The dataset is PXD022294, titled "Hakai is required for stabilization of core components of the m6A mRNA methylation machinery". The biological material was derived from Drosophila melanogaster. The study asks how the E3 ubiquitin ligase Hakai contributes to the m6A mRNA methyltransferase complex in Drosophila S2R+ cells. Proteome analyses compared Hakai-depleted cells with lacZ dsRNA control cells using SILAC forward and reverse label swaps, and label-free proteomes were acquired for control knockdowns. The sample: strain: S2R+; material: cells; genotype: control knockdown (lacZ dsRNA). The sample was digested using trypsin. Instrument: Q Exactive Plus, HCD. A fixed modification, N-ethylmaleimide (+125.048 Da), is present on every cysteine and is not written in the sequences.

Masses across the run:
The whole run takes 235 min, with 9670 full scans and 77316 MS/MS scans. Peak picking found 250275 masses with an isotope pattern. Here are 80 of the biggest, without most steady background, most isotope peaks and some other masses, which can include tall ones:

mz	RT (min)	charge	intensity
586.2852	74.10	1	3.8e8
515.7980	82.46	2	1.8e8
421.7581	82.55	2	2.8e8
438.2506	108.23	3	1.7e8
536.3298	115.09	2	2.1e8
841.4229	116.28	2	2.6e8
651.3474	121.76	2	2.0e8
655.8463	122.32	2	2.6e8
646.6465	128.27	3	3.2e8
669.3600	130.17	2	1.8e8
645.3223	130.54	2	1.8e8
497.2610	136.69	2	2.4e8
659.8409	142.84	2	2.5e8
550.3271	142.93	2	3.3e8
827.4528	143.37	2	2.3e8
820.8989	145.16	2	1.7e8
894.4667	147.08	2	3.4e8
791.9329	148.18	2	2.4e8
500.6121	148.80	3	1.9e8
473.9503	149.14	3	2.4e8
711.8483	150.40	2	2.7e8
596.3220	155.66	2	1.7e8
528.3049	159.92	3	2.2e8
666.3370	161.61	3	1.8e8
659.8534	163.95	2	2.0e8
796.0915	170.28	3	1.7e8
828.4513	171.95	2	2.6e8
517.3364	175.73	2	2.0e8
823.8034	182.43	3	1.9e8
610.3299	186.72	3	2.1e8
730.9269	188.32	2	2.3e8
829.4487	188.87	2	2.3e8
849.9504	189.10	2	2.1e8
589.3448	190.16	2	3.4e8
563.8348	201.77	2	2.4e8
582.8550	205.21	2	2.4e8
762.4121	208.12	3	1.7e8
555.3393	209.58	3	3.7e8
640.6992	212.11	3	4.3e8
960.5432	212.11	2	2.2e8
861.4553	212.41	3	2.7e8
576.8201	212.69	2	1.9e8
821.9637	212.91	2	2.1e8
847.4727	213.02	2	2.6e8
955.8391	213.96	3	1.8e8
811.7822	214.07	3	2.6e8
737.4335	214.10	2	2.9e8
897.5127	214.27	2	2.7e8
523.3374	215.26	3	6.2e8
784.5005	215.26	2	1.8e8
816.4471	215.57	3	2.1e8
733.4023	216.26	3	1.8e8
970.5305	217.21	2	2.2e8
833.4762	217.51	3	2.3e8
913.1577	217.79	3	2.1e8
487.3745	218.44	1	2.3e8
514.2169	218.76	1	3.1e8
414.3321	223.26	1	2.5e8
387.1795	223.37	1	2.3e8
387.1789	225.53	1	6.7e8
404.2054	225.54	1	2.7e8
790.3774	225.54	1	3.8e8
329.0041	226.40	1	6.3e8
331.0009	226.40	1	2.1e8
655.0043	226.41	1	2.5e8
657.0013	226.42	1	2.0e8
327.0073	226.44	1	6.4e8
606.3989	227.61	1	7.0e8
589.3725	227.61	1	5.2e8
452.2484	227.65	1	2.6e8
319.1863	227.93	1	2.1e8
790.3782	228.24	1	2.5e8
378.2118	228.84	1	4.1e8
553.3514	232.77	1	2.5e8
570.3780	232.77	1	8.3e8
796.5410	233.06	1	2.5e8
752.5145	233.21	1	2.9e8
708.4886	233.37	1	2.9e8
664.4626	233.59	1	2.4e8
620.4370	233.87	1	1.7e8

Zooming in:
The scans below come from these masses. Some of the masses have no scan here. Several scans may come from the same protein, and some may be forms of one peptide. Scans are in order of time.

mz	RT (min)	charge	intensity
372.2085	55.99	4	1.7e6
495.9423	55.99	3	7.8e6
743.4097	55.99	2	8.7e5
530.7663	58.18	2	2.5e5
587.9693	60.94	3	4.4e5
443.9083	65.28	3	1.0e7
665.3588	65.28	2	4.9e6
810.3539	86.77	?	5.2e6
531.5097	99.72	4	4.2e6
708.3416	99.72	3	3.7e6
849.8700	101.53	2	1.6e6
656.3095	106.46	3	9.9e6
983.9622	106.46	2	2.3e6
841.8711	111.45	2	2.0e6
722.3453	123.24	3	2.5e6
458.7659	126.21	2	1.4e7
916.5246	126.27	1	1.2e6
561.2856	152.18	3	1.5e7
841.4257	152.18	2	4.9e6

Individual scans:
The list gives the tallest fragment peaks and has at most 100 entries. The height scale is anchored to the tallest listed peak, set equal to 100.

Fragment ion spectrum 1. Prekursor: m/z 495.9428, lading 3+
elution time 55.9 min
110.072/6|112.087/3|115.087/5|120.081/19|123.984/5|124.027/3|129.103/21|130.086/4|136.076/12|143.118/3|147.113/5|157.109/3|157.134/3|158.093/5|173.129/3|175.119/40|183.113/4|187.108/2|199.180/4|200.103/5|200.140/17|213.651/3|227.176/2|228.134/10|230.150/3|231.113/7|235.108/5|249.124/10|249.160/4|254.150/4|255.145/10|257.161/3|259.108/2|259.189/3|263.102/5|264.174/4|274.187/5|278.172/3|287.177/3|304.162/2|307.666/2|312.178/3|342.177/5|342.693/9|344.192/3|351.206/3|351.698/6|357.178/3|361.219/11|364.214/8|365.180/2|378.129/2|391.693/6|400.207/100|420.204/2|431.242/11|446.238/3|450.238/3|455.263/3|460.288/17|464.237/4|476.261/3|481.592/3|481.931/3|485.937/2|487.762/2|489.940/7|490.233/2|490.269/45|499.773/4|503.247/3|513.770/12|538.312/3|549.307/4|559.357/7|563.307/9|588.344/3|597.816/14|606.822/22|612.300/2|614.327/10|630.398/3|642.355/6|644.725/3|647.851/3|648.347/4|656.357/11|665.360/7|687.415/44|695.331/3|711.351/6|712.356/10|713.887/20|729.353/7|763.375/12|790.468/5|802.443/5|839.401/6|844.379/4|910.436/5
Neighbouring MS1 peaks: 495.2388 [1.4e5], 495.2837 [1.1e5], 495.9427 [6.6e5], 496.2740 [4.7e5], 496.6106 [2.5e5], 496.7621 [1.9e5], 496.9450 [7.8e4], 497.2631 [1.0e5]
Explained peaks:
ion	m/z
imm R-NH3	112.087
y1-H2O	157.109
y1-NH3	158.093
y1	175.119
internal-VS	187.108
b3 2+	213.651
internal-GAV	228.134
y2-NH3	257.161
y2	274.187
b4 2+	278.172
b5 2+	342.693
y3-NH3	344.192
y3	361.219
b6-NH3 2+	391.693
b6 2+	400.207
b7-NH3 2+	420.204
y4	460.288
b8 2+	464.237
prec-H2O 3+	489.940
prec-NH3 3+	490.269
b9 2+	513.770
b4-NH3	538.312
y5	559.357
b10 2+	563.307
b11-H2O 2+	597.816
b11 2+	606.822
y6	630.398
b12 2+	656.357
y12 2+	665.360
y7	687.415
y8	802.443
b7-NH3	839.401
b8-NH3	910.436
Proposed peptide: RLREEDGAVVSVR
Conf.: confident, 99%
Could also be: none found
Source protein: Phosphoribosylformylglycinamidine synthase (Pfas, P35421)

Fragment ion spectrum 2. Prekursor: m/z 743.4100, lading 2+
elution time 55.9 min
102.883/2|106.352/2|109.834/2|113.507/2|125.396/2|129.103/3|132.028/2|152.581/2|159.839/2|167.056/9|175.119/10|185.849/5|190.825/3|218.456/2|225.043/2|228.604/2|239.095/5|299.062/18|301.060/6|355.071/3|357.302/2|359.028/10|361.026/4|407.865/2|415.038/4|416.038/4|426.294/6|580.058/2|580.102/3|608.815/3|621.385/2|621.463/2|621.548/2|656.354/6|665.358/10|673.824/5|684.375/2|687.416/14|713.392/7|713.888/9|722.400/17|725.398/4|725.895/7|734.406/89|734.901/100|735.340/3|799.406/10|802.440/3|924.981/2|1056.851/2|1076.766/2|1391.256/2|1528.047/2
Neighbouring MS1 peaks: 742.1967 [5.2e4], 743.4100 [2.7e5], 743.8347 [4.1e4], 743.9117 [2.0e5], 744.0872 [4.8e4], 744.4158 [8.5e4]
The same neutral mass as scan 1, in a different charge state and at about the same time. The peaks in common include that scan's b12 2+, y1, y7, y8 and y12 2+.
Explained peaks:
ion	m/z
y1	175.119
b3	426.294
y11 2+	608.815
b12 2+	656.354
y12 2+	665.358
b5	684.375
y7	687.416
prec-H2O 2+	734.406
prec-NH3 2+	734.901
b6	799.406
y8	802.440
Proposed peptide: RLREEDGAVVSVR
Conf.: confident, 99%
Could also be: none found
Source protein: Phosphoribosylformylglycinamidine synthase (Pfas, P35421)

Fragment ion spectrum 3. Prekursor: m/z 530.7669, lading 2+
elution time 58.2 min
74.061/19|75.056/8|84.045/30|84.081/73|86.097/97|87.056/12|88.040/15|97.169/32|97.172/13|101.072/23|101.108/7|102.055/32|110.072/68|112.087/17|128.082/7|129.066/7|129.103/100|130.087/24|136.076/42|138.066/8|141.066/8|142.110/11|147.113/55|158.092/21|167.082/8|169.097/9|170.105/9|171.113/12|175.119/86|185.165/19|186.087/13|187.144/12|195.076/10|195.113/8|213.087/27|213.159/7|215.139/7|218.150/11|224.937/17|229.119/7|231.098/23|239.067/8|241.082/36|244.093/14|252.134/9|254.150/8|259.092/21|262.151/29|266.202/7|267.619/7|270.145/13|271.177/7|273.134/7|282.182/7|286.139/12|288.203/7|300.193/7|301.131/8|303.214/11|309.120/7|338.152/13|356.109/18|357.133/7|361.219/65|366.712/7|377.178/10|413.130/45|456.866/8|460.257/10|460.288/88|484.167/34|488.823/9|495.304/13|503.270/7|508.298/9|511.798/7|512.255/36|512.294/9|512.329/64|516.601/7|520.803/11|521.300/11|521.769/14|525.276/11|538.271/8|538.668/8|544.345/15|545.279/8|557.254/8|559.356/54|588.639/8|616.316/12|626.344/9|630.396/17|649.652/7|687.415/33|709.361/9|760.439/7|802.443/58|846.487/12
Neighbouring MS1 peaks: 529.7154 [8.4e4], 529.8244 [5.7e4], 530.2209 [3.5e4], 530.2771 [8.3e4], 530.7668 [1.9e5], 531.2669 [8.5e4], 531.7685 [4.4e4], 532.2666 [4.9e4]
Compared with scan 2, the neutral mass is about 425.29 Da lighter. The peaks in common include scan 2's y1, y7 and y8. Shifted by that mass: that scan's b5 to 259.092 (b2 here).
Explained peaks:
ion	m/z
imm E-H2O	84.045
imm D	88.040
a1	102.055
imm R-NH3	112.087
y1-NH3	158.092
y1	175.119
a2	231.098
b2-H2O	241.082
internal-DGA	244.093
b2	259.092
y5-H2O 2+	271.177
b3-H2O	356.109
y3	361.219
b4-H2O	413.130
y4	460.288
b5-H2O	484.167
y5	559.356
y6	630.396
y7	687.415
y8	802.443
Proposed peptide: EEDGAVVSVR
Conf.: confident, 99%
Could also be: none found
Source protein: Phosphoribosylformylglycinamidine synthase (Pfas, P35421)

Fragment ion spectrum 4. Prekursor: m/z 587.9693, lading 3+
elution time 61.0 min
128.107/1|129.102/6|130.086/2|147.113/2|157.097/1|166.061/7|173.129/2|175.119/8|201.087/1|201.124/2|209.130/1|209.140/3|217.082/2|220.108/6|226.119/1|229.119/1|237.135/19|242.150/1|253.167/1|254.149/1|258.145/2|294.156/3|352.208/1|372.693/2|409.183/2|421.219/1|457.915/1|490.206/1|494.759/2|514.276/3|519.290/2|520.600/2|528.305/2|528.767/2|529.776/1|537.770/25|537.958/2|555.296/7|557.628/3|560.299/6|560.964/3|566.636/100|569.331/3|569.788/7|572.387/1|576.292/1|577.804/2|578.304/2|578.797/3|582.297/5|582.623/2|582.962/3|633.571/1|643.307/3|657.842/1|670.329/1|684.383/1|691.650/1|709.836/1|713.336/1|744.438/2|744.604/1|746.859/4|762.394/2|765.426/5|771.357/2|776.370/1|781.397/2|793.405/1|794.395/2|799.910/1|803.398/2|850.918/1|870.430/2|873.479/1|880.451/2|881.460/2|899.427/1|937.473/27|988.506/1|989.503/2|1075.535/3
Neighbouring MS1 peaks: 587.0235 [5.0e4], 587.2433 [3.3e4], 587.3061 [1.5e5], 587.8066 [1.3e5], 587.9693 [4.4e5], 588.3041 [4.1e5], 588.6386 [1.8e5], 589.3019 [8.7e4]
Explained peaks:
ion	m/z
y1	175.119
b2-NH3	253.167
y10-CH4SO 2+	528.305
b10 2+	528.767
y10 2+	560.299
prec-CH4SO 3+	566.636
b11-NH3 2+	569.788
b11 2+	578.304
prec-NH3 3+	582.297
b5	643.307
y13 2+	746.859
b7	771.357
y6-NH3	776.370
y6	793.405
b14 2+	794.395
b8	870.430
Proposed peptide: LREEDGAVVSVRM[+15.9949]ER
Conf.: fairly confident, 90%
Could also be: none found
Source protein: Phosphoribosylformylglycinamidine synthase (Pfas, P35421)

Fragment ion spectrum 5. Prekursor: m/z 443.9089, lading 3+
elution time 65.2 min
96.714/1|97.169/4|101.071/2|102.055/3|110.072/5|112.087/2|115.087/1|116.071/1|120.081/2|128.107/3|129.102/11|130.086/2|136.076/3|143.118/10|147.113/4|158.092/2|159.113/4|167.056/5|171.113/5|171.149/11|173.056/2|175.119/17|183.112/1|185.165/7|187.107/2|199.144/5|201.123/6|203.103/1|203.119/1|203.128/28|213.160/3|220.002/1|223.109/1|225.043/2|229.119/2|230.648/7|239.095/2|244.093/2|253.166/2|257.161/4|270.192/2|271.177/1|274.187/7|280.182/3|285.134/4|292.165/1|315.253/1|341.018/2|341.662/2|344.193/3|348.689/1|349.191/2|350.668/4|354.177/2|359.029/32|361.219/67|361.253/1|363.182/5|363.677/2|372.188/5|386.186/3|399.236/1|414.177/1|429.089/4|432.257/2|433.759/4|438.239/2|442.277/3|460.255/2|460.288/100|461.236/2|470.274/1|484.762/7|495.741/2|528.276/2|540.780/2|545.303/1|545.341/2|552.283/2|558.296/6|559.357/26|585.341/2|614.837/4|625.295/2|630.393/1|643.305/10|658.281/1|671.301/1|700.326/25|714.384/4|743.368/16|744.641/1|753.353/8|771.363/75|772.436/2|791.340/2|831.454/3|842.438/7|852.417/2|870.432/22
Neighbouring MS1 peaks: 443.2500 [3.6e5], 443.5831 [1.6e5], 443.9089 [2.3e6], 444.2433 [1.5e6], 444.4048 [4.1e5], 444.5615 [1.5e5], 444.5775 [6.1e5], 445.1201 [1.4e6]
Against scan 2, the neutral mass is about 156.10 Da lighter. Recurring here: that scan's y1. Shifted by that mass: scan 2's b3 to 270.192 (b2 here), b5 to 528.276 (b4 here), b6 to 643.305 (b5 here).
Explained peaks:
ion	m/z
imm E	102.055
imm R-NH3	112.087
internal-AV-CO	143.118
y1-NH3	158.092
internal-VS-CO	159.113
internal-AV	171.113
internal-VV-CO	171.149
internal-DG	173.056
y1	175.119
internal-VS	187.107
internal-VV	199.144
y4 2+	230.648
internal-DGA	244.093
b2-NH3	253.166
y2-NH3	257.161
b2	270.192
y5-H2O 2+	271.177
y2	274.187
y5 2+	280.182
b6-H2O 2+	341.662
y3-NH3	344.193
b6 2+	350.668
y3	361.219
b7 2+	386.186
b3	399.236
y4-H2O	442.277
y4	460.288
b4	528.276
y5	559.357
b5-H2O	625.295
y6	630.393
b5	643.305
b6	700.326
a7	743.368
b7-H2O	753.353
b7	771.363
a8	842.438
b8-H2O	852.417
b8	870.432
Proposed peptide: LREEDGAVVSVR
Conf.: confident, 99%
Could also be: none found
Source protein: Phosphoribosylformylglycinamidine synthase (Pfas, P35421)

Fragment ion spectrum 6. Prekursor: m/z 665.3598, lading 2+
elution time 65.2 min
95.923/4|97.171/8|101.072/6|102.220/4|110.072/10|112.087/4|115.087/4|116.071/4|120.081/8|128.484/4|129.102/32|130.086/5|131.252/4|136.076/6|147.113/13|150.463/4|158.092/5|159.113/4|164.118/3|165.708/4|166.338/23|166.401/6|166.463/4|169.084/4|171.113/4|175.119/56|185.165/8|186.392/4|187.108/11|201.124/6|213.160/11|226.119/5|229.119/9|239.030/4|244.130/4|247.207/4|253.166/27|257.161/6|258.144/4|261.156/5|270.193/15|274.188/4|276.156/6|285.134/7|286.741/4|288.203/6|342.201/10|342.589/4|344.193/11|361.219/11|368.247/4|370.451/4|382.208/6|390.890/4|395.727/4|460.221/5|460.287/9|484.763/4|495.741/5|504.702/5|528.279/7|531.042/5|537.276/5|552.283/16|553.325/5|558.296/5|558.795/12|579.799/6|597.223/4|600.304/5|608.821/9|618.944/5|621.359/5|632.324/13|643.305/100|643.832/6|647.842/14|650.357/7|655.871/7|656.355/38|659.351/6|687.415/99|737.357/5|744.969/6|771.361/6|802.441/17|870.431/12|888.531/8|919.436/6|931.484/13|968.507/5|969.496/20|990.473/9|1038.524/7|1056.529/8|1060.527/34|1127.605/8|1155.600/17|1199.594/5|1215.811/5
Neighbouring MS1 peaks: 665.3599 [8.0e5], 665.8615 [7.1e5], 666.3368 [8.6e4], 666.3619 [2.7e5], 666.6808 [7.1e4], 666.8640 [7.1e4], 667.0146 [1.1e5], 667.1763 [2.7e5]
The same neutral mass as scan 5, in a different charge state and at about the same time. Recurring here: scan 5's b4, b5, b7, b8, y1, y2, y3 and y4.
Explained peaks:
ion	m/z
imm R-NH3	112.087
y1-NH3	158.092
internal-VS-CO	159.113
internal-AV	171.113
y1	175.119
internal-VS	187.108
b2-NH3	253.166
y2-NH3	257.161
b2	270.193
y2	274.188
y3-NH3	344.193
y3	361.219
b3-NH3	382.208
y4	460.287
b4	528.279
y11-NH3 2+	600.304
y11 2+	608.821
b5	643.305
prec-H2O 2+	656.355
y7	687.415
b7	771.361
y8	802.441
b8	870.431
y9	931.484
b9	969.496
b10-H2O	1038.524
b10	1056.529
y10	1060.527
a11	1127.605
b11	1155.600
y11-NH3	1199.594
Proposed peptide: LREEDGAVVSVR
Conf.: confident, 99%
Could also be: none found
Source protein: Phosphoribosylformylglycinamidine synthase (Pfas, P35421)

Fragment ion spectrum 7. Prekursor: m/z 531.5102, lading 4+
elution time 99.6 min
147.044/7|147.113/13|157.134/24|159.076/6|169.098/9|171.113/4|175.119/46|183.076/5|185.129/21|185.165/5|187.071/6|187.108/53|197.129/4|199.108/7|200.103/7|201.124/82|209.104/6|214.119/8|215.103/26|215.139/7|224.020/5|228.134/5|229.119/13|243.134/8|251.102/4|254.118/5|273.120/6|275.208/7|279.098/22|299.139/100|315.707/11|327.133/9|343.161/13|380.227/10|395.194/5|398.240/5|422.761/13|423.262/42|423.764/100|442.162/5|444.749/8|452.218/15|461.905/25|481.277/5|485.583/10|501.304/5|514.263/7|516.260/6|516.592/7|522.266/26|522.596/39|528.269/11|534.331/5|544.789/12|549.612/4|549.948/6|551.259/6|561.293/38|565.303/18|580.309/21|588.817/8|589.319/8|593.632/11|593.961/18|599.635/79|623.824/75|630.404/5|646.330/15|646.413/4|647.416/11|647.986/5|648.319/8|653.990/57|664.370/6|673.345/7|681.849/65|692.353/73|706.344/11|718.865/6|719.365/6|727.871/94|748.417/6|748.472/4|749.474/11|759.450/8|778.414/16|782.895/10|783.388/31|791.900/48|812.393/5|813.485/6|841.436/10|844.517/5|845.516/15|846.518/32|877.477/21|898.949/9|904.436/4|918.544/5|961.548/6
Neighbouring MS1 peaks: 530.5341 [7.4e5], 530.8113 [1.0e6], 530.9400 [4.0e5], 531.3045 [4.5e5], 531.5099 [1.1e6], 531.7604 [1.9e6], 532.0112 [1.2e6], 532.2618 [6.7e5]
Explained peaks:
ion	m/z
internal-SA	159.076
internal-SV-H2O	169.098
y1	175.119
internal-SV	187.108
internal-QA	200.103
internal-AH	209.104
internal-DV	215.103
internal-VQ	228.134
internal-YD-CO	251.102
internal-YD	279.098
a2	299.139
y5 2+	315.707
b2	327.133
internal-DVQ	343.161
y6 2+	380.227
b3	442.162
y7 2+	444.749
y12 3+	461.905
y13 3+	485.583
y14 3+	528.269
y9 2+	544.789
y15 3+	561.293
y10 2+	580.309
y16 3+	599.635
y11 2+	623.824
y5	630.404
y17 3+	653.990
y12 2+	692.353
y13-H2O 2+	718.865
y13-NH3 2+	719.365
y13 2+	727.871
y6	759.450
y14-H2O 2+	782.895
y14-NH3 2+	783.388
y14 2+	791.900
y15 2+	841.436
y16 2+	898.949
Proposed peptide: YYDVQAHSAAEEESVLRR
Conf.: confident, 99%
Could also be: none found
Source protein: Phosphoribosylformylglycinamidine synthase (Pfas, P35421)
Another precursor seems to contribute: AIVNVIGM[+15.9949]TK, charge 2, m/z 531.30; its peaks: y1 147.113, b2 185.129, y3 395.194, b4 398.240, y4 452.218, y5 565.303, y6 664.370, y7 778.414, y8 877.477

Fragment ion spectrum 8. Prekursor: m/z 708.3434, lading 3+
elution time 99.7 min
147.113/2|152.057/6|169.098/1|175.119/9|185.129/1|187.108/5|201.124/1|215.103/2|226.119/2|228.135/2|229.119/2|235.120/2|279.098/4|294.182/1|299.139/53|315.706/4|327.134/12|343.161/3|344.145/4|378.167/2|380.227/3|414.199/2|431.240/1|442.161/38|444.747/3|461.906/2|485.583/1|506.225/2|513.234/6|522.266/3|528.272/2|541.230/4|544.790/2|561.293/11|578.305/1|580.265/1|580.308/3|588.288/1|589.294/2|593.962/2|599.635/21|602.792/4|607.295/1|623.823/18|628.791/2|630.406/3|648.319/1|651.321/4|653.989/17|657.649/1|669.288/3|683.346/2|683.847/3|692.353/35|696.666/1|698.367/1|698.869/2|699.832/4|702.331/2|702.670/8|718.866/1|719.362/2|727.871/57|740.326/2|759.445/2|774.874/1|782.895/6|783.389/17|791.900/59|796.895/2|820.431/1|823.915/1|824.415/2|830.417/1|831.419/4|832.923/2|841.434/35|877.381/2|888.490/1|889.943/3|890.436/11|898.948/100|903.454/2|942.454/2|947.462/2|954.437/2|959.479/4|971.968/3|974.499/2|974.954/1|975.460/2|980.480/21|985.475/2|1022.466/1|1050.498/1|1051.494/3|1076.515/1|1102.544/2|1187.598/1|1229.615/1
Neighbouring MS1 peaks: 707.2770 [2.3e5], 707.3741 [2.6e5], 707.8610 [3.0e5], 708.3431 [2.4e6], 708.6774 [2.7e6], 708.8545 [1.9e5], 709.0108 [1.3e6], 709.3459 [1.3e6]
Same neutral mass as scan 7, at another charge and at about the same time. The peaks in common include that scan's y12 2+, y13 2+, y14 2+, y15 2+, y15 3+, y16 2+, y16 3+ and y17 3+.
Explained peaks:
ion	m/z
internal-SV-H2O	169.098
y1	175.119
internal-SV	187.108
internal-DV	215.103
internal-VQ	228.135
internal-YD	279.098
a2	299.139
y5 2+	315.706
b2	327.134
internal-DVQ	343.161
internal-YDV	378.167
y6 2+	380.227
internal-DVQA	414.199
b3	442.161
y7 2+	444.747
internal-YDVQ	506.225
a4	513.234
b4	541.230
y9 2+	544.790
y15 3+	561.293
y10 2+	580.308
y16 3+	599.635
y11 2+	623.823
y5	630.406
y17 3+	653.989
b5	669.288
y12-H2O 2+	683.346
y12 2+	692.353
prec-NH3 3+	702.670
y13-H2O 2+	718.866
y13-NH3 2+	719.362
y13 2+	727.871
b6	740.326
y6	759.445
y14-H2O 2+	782.895
y14-NH3 2+	783.389
y14 2+	791.900
y15-NH3 2+	832.923
y15 2+	841.434
b7	877.381
y7	888.490
y16-H2O 2+	889.943
y16-NH3 2+	890.436
y16 2+	898.948
y17-NH3 2+	971.968
b17 2+	974.954
b17 2+ isotope	975.460
y17 2+	980.480
y11-NH3	1229.615
Proposed peptide: YYDVQAHSAAEEESVLRR
Conf.: confident, 99%
Could also be: none found
Source protein: Phosphoribosylformylglycinamidine synthase (Pfas, P35421)

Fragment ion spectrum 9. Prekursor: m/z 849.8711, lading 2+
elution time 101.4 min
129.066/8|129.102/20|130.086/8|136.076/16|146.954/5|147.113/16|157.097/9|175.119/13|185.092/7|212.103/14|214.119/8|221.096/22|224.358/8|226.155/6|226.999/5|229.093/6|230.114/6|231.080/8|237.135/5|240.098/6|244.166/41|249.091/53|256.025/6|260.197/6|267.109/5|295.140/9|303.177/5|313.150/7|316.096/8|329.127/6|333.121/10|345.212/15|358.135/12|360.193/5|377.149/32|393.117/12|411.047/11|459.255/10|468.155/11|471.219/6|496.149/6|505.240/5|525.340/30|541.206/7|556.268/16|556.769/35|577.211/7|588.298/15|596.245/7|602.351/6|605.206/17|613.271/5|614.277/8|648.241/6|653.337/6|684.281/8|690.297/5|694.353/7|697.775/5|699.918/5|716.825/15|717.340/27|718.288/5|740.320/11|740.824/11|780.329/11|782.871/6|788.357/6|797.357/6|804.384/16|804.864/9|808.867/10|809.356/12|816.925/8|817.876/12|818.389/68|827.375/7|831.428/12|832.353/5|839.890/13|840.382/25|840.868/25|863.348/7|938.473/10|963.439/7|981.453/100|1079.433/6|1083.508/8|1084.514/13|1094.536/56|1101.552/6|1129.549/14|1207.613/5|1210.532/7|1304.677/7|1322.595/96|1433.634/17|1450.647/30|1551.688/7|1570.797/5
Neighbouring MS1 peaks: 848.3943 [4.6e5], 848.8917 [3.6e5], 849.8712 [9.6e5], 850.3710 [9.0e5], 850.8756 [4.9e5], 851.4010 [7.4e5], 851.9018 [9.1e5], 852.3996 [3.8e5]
Explained peaks:
ion	m/z
y1-H2O	129.102
y1-NH3	130.086
imm Y	136.076
y1	147.113
b2-CH4SO	185.092
internal-TQ-H2O	212.103
a2	221.096
y2-H2O	226.155
internal-TQ	230.114
b2-H2O	231.080
y2	244.166
b2	249.091
b3-CH4SO	313.150
y3	345.212
b3	377.149
y4	459.255
b4-CH4SO	541.206
a4	577.211
y5	588.298
b4	605.206
a5	690.297
y11-H2O 2+	716.825
y6	717.340
b5	718.288
prec-CH4SO 2+	817.876
y7	818.389
prec-H2O 2+	840.868
b6-H2O	863.348
y8-H2O	963.439
y8	981.453
y9	1094.536
y10	1322.595
y11-NH3	1433.634
y11	1450.647
y12	1551.688
Proposed peptide: M[+15.9949]TQCLYTEENTPK
Conf.: confident, 99%
Could also be: none found
Source protein: Phosphoribosylformylglycinamidine synthase (Pfas, P35421)

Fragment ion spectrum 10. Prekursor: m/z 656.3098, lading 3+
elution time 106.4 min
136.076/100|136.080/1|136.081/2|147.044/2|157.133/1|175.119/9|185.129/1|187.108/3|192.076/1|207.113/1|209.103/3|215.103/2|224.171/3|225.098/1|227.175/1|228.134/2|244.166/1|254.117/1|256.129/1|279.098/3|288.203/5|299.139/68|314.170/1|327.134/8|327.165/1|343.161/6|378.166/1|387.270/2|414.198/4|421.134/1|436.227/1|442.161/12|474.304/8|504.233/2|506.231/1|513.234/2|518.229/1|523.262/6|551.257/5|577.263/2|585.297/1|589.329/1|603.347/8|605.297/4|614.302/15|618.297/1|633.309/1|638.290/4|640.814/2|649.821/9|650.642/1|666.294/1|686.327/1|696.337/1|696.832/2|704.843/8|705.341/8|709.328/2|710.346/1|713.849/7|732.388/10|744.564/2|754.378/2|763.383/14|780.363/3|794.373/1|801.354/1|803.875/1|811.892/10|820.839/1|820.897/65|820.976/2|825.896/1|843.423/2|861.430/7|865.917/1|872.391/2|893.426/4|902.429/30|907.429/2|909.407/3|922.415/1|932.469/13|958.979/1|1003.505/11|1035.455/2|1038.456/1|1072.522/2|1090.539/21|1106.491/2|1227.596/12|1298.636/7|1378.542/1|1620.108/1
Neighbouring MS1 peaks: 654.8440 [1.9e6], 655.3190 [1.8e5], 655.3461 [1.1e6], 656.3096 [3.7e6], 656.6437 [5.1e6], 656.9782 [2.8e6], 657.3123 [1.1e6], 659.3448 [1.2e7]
Relative to scan 8, the neutral mass is about 156.10 Da lighter. Shared peaks include that scan's b2, b3 and y1. Moved by the same mass, divided by the ion's charge: that scan's y5 to 474.304 (y4 here), y6 to 603.347 (y5 here), y7 to 732.388 (y6 here), y12 2+ to 614.302 (y11 2+ here), y13 2+ to 649.821 (y12 2+ here).
Explained peaks:
ion	m/z
imm Y	136.076
y1	175.119
internal-SV	187.108
internal-AH	209.103
internal-DV	215.103
internal-HS	225.098
internal-VQ	228.134
internal-YD	279.098
y2	288.203
a2	299.139
b2	327.134
internal-DVQ	343.161
internal-YDV	378.166
y3	387.270
internal-DVQA	414.198
internal-VQAH	436.227
b3	442.161
y4	474.304
b9 2+	518.229
y5	603.347
y11-H2O 2+	605.297
y11 2+	614.302
y12-H2O 2+	640.814
y12 2+	649.821
y13-H2O 2+	704.843
y13-NH3 2+	705.341
y13 2+	713.849
y6	732.388
y14-H2O 2+	754.378
y14 2+	763.383
y15-H2O 2+	811.892
y15 2+	820.897
y7-H2O	843.423
y7	861.430
y16-H2O 2+	893.426
y16 2+	902.429
y8	932.469
y9	1003.505
b9	1035.455
y10-H2O	1072.522
y10	1090.539
b10	1106.491
y11	1227.596
y12	1298.636
Proposed peptide: YYDVQAHSAAEEESVLR
Conf.: confident, 99%
Could also be: none found
Source protein: Phosphoribosylformylglycinamidine synthase (Pfas, P35421)

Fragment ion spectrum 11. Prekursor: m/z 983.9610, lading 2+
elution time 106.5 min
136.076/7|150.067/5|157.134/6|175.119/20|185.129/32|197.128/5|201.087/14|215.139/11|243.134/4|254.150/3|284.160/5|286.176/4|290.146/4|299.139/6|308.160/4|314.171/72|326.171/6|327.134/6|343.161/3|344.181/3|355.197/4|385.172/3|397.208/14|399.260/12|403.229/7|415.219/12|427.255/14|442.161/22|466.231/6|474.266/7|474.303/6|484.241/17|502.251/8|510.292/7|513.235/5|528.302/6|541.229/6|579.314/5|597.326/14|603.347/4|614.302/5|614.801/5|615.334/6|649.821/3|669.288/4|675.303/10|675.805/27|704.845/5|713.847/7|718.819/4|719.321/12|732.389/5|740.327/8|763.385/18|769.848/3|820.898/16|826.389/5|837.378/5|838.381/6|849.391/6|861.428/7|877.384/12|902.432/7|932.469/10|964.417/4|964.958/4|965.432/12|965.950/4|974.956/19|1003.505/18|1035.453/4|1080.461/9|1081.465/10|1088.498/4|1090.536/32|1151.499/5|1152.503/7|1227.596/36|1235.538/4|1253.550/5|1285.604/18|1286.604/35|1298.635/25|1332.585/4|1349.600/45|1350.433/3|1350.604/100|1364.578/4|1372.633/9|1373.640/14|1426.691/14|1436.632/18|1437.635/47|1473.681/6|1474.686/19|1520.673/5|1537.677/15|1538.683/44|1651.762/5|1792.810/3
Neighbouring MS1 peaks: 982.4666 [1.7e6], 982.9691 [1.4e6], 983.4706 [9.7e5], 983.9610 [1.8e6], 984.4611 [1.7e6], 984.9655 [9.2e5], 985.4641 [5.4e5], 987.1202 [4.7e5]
The same neutral mass as scan 10, in a different charge state and at about the same time. The peaks in common include that scan's y11, y11 2+, y12, y12 2+, y13 2+, y14 2+, y15 2+ and y16 2+.
Explained peaks:
ion	m/z
imm Y	136.076
y1	175.119
a2	299.139
b2	327.134
internal-DVQ	343.161
b3	442.161
y4	474.303
a4	513.235
b4	541.229
y5	603.347
y11 2+	614.302
y11 2+ isotope	614.801
y12 2+	649.821
b5	669.288
y13-H2O 2+	704.845
y13 2+	713.847
y6	732.389
b6	740.327
y14 2+	763.385
y15 2+	820.898
a7	849.391
y7	861.428
b7	877.384
y16 2+	902.432
y8	932.469
b8	964.417
prec-H2O 2+	974.956
y9	1003.505
b9	1035.453
y10	1090.536
y11	1227.596
b11	1235.538
y12	1298.635
b12	1364.578
y13	1426.691
b16	1792.810
Proposed peptide: YYDVQAHSAAEEESVLR
Conf.: confident, 99%
Could also be: none found
Source protein: Phosphoribosylformylglycinamidine synthase (Pfas, P35421)

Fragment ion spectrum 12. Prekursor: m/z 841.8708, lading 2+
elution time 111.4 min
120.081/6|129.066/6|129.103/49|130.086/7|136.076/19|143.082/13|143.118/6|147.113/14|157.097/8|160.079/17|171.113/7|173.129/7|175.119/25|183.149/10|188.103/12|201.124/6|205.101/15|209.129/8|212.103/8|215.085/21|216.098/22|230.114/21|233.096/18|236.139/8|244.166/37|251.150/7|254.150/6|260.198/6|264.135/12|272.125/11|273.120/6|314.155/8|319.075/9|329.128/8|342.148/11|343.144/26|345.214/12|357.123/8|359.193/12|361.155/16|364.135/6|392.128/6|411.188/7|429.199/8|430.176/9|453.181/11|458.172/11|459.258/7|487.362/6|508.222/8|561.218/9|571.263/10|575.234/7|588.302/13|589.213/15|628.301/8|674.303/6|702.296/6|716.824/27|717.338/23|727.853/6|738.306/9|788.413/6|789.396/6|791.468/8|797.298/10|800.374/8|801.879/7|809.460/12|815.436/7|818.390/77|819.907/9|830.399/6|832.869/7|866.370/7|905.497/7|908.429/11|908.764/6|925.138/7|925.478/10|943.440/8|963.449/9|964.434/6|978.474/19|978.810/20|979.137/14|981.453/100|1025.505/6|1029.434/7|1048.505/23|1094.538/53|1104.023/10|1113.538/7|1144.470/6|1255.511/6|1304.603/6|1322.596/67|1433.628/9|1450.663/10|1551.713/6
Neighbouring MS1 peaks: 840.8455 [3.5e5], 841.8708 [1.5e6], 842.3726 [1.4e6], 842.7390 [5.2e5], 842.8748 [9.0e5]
Compared with scan 9, this peptide measures about 16.00 Da lighter. Shared peaks include scan 9's y5, y6, y7, y8, y9, y10, y11 and y12. Shifted by that mass: that scan's b2 to 233.096, b3 to 361.155, b4 to 589.213, b5 to 702.296.
Explained peaks:
ion	m/z
y1-H2O	129.103
y1-NH3	130.086
imm Y	136.076
y1	147.113
internal-NT-CO	188.103
a2	205.101
internal-TQ-H2O	212.103
b2-H2O	215.085
internal-NT	216.098
internal-TQ	230.114
b2	233.096
y2	244.166
internal-CL-CO	314.155
internal-QC-CO	329.128
internal-CL	342.148
b3-H2O	343.144
y3	345.214
internal-QC	357.123
b3	361.155
internal-TQC	458.172
y4	459.258
a4	561.218
y5	588.302
b4	589.213
a5	674.303
b5	702.296
y11-H2O 2+	716.824
y6	717.338
y7-H2O	800.374
y7	818.390
prec-H2O 2+	832.869
y8-H2O	963.449
y8-NH3	964.434
y8	981.453
y9	1094.538
y10	1322.596
y11-NH3	1433.628
y11	1450.663
y12	1551.713
Proposed peptide: MTQCLYTEENTPK
Conf.: confident, 99%
Could also be: none found
Source protein: Phosphoribosylformylglycinamidine synthase (Pfas, P35421)

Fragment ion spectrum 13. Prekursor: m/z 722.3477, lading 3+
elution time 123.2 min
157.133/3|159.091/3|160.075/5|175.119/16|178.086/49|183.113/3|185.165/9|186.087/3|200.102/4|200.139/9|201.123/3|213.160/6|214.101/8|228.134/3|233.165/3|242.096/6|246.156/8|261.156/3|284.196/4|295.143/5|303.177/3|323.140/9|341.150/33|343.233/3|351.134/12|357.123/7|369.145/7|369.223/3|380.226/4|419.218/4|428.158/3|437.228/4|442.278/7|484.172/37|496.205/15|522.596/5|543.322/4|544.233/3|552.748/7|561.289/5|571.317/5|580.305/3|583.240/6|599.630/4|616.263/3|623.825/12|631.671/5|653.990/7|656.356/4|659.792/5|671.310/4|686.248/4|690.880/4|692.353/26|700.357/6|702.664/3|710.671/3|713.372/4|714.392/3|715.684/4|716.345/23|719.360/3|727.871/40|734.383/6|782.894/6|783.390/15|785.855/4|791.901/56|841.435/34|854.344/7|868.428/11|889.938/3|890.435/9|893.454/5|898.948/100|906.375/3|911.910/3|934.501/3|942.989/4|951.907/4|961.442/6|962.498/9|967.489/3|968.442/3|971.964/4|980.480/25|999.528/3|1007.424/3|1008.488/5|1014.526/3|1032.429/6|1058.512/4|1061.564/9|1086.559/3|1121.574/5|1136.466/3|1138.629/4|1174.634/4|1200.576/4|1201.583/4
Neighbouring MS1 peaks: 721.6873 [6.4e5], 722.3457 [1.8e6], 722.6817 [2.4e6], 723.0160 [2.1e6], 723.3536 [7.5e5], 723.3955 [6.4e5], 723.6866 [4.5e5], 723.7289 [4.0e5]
Compared with scan 7, this peptide measures about 42.01 Da heavier. The peaks in common include scan 7's y12 2+, y13 2+, y14 2+, y15 2+, y15 3+, y16 2+, y16 3+ and y17 3+. Moved by the same mass: that scan's b2 to 369.145, b3 to 484.172.
Explained peaks:
ion	m/z
y1	175.119
a1	178.086
internal-VL-CO	185.165
internal-QA	200.102
internal-VQ-CO	200.139
internal-VL	213.160
internal-VQ	228.134
a2	341.150
b2-H2O	351.134
b2	369.145
y6 2+	380.226
b3	484.172
y15 3+	561.289
y10 2+	580.305
b4	583.240
y16 3+	599.630
y11 2+	623.825
y17 3+	653.990
y12 2+	692.353
prec-H2O 3+	716.345
y13-NH3 2+	719.360
y13 2+	727.871
y14-H2O 2+	782.894
y14-NH3 2+	783.390
y14 2+	791.901
y15 2+	841.435
y16-H2O 2+	889.938
y16-NH3 2+	890.435
y16 2+	898.948
y17-NH3 2+	971.964
y17 2+	980.480
y8-H2O	999.528
Proposed peptide: [+42.0106]-YYDVQAHSAAEEESVLRR
Conf.: fairly confident, 85%
Could also be: none found
Source protein: Phosphoribosylformylglycinamidine synthase (Pfas, P35421)

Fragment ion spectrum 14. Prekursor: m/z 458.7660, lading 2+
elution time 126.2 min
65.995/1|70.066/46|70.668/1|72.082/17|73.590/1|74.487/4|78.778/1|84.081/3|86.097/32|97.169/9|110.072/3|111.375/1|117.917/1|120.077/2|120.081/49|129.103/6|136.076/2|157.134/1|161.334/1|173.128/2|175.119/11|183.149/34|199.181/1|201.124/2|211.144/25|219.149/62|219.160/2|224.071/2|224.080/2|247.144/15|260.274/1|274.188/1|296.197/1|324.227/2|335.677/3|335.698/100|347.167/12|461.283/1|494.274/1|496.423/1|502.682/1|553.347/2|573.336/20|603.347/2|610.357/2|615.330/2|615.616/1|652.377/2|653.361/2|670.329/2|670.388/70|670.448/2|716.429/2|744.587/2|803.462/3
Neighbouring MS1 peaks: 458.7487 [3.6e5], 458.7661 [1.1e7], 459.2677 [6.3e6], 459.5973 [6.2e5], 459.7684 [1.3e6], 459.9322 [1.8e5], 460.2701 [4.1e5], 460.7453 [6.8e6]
Explained peaks:
ion	m/z
imm P	70.066
imm V	72.082
imm L/I	86.097
imm F	120.081
y1	175.119
internal-PL-CO	183.149
internal-PL	211.144
a2	219.149
b2	247.144
internal-PLL	324.227
y6 2+	335.698
y3	347.167
y5	573.336
y6-H2O	652.377
y6-NH3	653.361
y6	670.388
Proposed peptide: FVPLLGDR
Conf.: fairly confident, 85%
Could also be: none found
Source protein: Phosphoribosylformylglycinamidine synthase (Pfas, P35421)

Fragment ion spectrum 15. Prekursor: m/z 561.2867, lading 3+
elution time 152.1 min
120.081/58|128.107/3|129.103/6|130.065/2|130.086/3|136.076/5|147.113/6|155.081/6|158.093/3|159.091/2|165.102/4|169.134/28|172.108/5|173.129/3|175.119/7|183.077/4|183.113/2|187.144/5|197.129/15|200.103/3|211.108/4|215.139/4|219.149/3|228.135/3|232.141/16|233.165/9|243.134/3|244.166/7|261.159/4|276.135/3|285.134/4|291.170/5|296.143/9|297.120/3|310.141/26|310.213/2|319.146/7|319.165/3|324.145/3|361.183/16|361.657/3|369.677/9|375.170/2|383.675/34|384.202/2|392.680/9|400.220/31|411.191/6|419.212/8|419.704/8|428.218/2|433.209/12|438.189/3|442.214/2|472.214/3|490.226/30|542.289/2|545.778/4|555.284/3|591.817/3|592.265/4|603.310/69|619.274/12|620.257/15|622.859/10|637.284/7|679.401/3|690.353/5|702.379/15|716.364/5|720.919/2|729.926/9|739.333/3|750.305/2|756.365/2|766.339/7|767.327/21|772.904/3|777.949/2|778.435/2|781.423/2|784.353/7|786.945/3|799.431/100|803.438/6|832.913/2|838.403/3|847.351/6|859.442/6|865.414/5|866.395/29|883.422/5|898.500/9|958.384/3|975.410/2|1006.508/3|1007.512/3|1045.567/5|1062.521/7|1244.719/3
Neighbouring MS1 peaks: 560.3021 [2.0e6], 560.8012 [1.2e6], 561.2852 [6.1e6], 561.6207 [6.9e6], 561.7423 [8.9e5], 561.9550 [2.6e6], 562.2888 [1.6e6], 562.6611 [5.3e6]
Explained peaks:
ion	m/z
imm F	120.081
y1-NH3	158.093
imm W	159.091
internal-VP-CO	169.134
a2	172.108
y1	175.119
b2-NH3	183.077
internal-VP	197.129
b2	200.103
internal-LE-CO	215.139
y2	232.141
internal-LE	243.134
internal-HF	285.134
b3-NH3	297.120
b5-H2O 2+	310.141
internal-PVL	310.213
b5 2+	319.146
internal-WH	324.145
y3	361.183
b6-H2O 2+	383.675
internal-HFV	384.202
b6 2+	392.680
y7 2+	400.220
b7-H2O 2+	433.209
internal-NWH	438.189
b7 2+	442.214
y4-H2O	472.214
y4	490.226
prec-H2O 3+	555.284
y10 2+	591.817
y5	603.310
b5-H2O	619.274
b5-NH3	620.257
b5	637.284
y6	702.379
b6-H2O	766.339
b6-NH3	767.327
y7-H2O	781.423
b6	784.353
y7	799.431
b7-H2O	865.414
b7-NH3	866.395
b7	883.422
y8	898.500
y9	1045.567
b9-NH3	1062.521
Proposed peptide: QANWHFVPVLEEGR
Conf.: confident, 99%
Could also be: none found
Source protein: Phosphoribosylformylglycinamidine synthase (Pfas, P35421)

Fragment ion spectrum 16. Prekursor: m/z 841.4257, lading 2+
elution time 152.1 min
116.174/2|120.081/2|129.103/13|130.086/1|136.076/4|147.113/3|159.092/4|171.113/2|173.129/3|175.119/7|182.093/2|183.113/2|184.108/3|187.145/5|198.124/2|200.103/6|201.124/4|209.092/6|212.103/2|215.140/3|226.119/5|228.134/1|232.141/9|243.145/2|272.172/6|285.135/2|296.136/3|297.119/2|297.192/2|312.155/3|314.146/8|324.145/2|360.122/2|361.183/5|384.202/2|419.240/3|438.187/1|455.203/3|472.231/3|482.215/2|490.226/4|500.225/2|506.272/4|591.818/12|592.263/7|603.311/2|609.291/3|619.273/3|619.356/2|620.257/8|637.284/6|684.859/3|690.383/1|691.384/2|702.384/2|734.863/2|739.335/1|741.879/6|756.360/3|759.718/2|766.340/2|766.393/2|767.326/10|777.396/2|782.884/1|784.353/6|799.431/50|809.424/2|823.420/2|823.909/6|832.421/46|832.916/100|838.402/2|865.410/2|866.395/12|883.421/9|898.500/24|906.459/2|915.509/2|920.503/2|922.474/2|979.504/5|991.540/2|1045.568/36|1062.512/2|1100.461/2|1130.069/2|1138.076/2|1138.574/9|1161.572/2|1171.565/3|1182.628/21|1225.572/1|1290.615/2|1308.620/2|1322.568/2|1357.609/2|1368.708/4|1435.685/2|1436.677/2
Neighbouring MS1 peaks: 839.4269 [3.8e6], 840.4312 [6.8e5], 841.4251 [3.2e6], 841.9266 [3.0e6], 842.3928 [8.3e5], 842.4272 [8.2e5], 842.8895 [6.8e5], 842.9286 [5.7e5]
The same neutral mass as scan 15, in a different charge state and at about the same time. Recurring here: that scan's y3, y4, y5, y6, y7, y8, y9 and y10 2+.
Explained peaks:
ion	m/z
imm F	120.081
imm W	159.092
y1	175.119
b2-H2O	182.093
b2	200.103
y2	232.141
internal-HF	285.135
b3-H2O	296.136
b3-NH3	297.119
b3	314.146
internal-WH	324.145
y3	361.183
internal-HFV	384.202
internal-NWH	438.187
a4	472.231
b4-H2O	482.215
y4	490.226
b4	500.225
y10 2+	591.818
y5	603.311
a5	609.291
b5-H2O	619.273
b5-NH3	620.257
b5	637.284
y11 2+	684.859
y6	702.384
y12 2+	741.879
a6	756.360
b6-H2O	766.340
b6-NH3	767.326
y13 2+	777.396
b6	784.353
y7	799.431
prec-H2O 2+	832.421
prec-NH3 2+	832.916
b7-H2O	865.410
b7-NH3	866.395
b7	883.421
y8	898.500
y9	1045.568
b9-NH3	1062.512
y10	1182.628
y11	1368.708
Proposed peptide: QANWHFVPVLEEGR
Conf.: confident, 99%
Could also be: none found
Source protein: Phosphoribosylformylglycinamidine synthase (Pfas, P35421)

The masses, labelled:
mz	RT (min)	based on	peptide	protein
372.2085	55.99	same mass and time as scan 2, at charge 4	RLREEDGAVVSVR	Pfas
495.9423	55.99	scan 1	RLREEDGAVVSVR	Pfas
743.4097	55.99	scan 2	RLREEDGAVVSVR	Pfas
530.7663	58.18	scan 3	EEDGAVVSVR	Pfas
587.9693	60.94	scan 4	LREEDGAVVSVRM[+15.9949]ER	Pfas
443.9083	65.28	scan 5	LREEDGAVVSVR	Pfas
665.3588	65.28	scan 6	LREEDGAVVSVR	Pfas
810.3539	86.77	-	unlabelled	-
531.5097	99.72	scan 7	YYDVQAHSAAEEESVLRR	Pfas
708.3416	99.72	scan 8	YYDVQAHSAAEEESVLRR	Pfas
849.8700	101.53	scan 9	M[+15.9949]TQCLYTEENTPK	Pfas
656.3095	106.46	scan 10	YYDVQAHSAAEEESVLR	Pfas
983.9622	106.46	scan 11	YYDVQAHSAAEEESVLR	Pfas
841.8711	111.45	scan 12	MTQCLYTEENTPK	Pfas
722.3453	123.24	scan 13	[+42.0106]-YYDVQAHSAAEEESVLRR	Pfas
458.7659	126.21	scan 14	FVPLLGDR	Pfas
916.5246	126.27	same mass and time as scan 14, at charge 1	FVPLLGDR	Pfas
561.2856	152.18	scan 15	QANWHFVPVLEEGR	Pfas
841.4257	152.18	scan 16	QANWHFVPVLEEGR	Pfas

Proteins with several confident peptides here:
- Scans 1, 2, 3, 4, 5, 6, 7, 8, 9, 10, 11, 12, 13, 14, 15 and 16: 9 peptides of Phosphoribosylformylglycinamidine synthase (Pfas, P35421). These scans cover residues 6-38, 141-161 and 172-185 of its 1354 residues.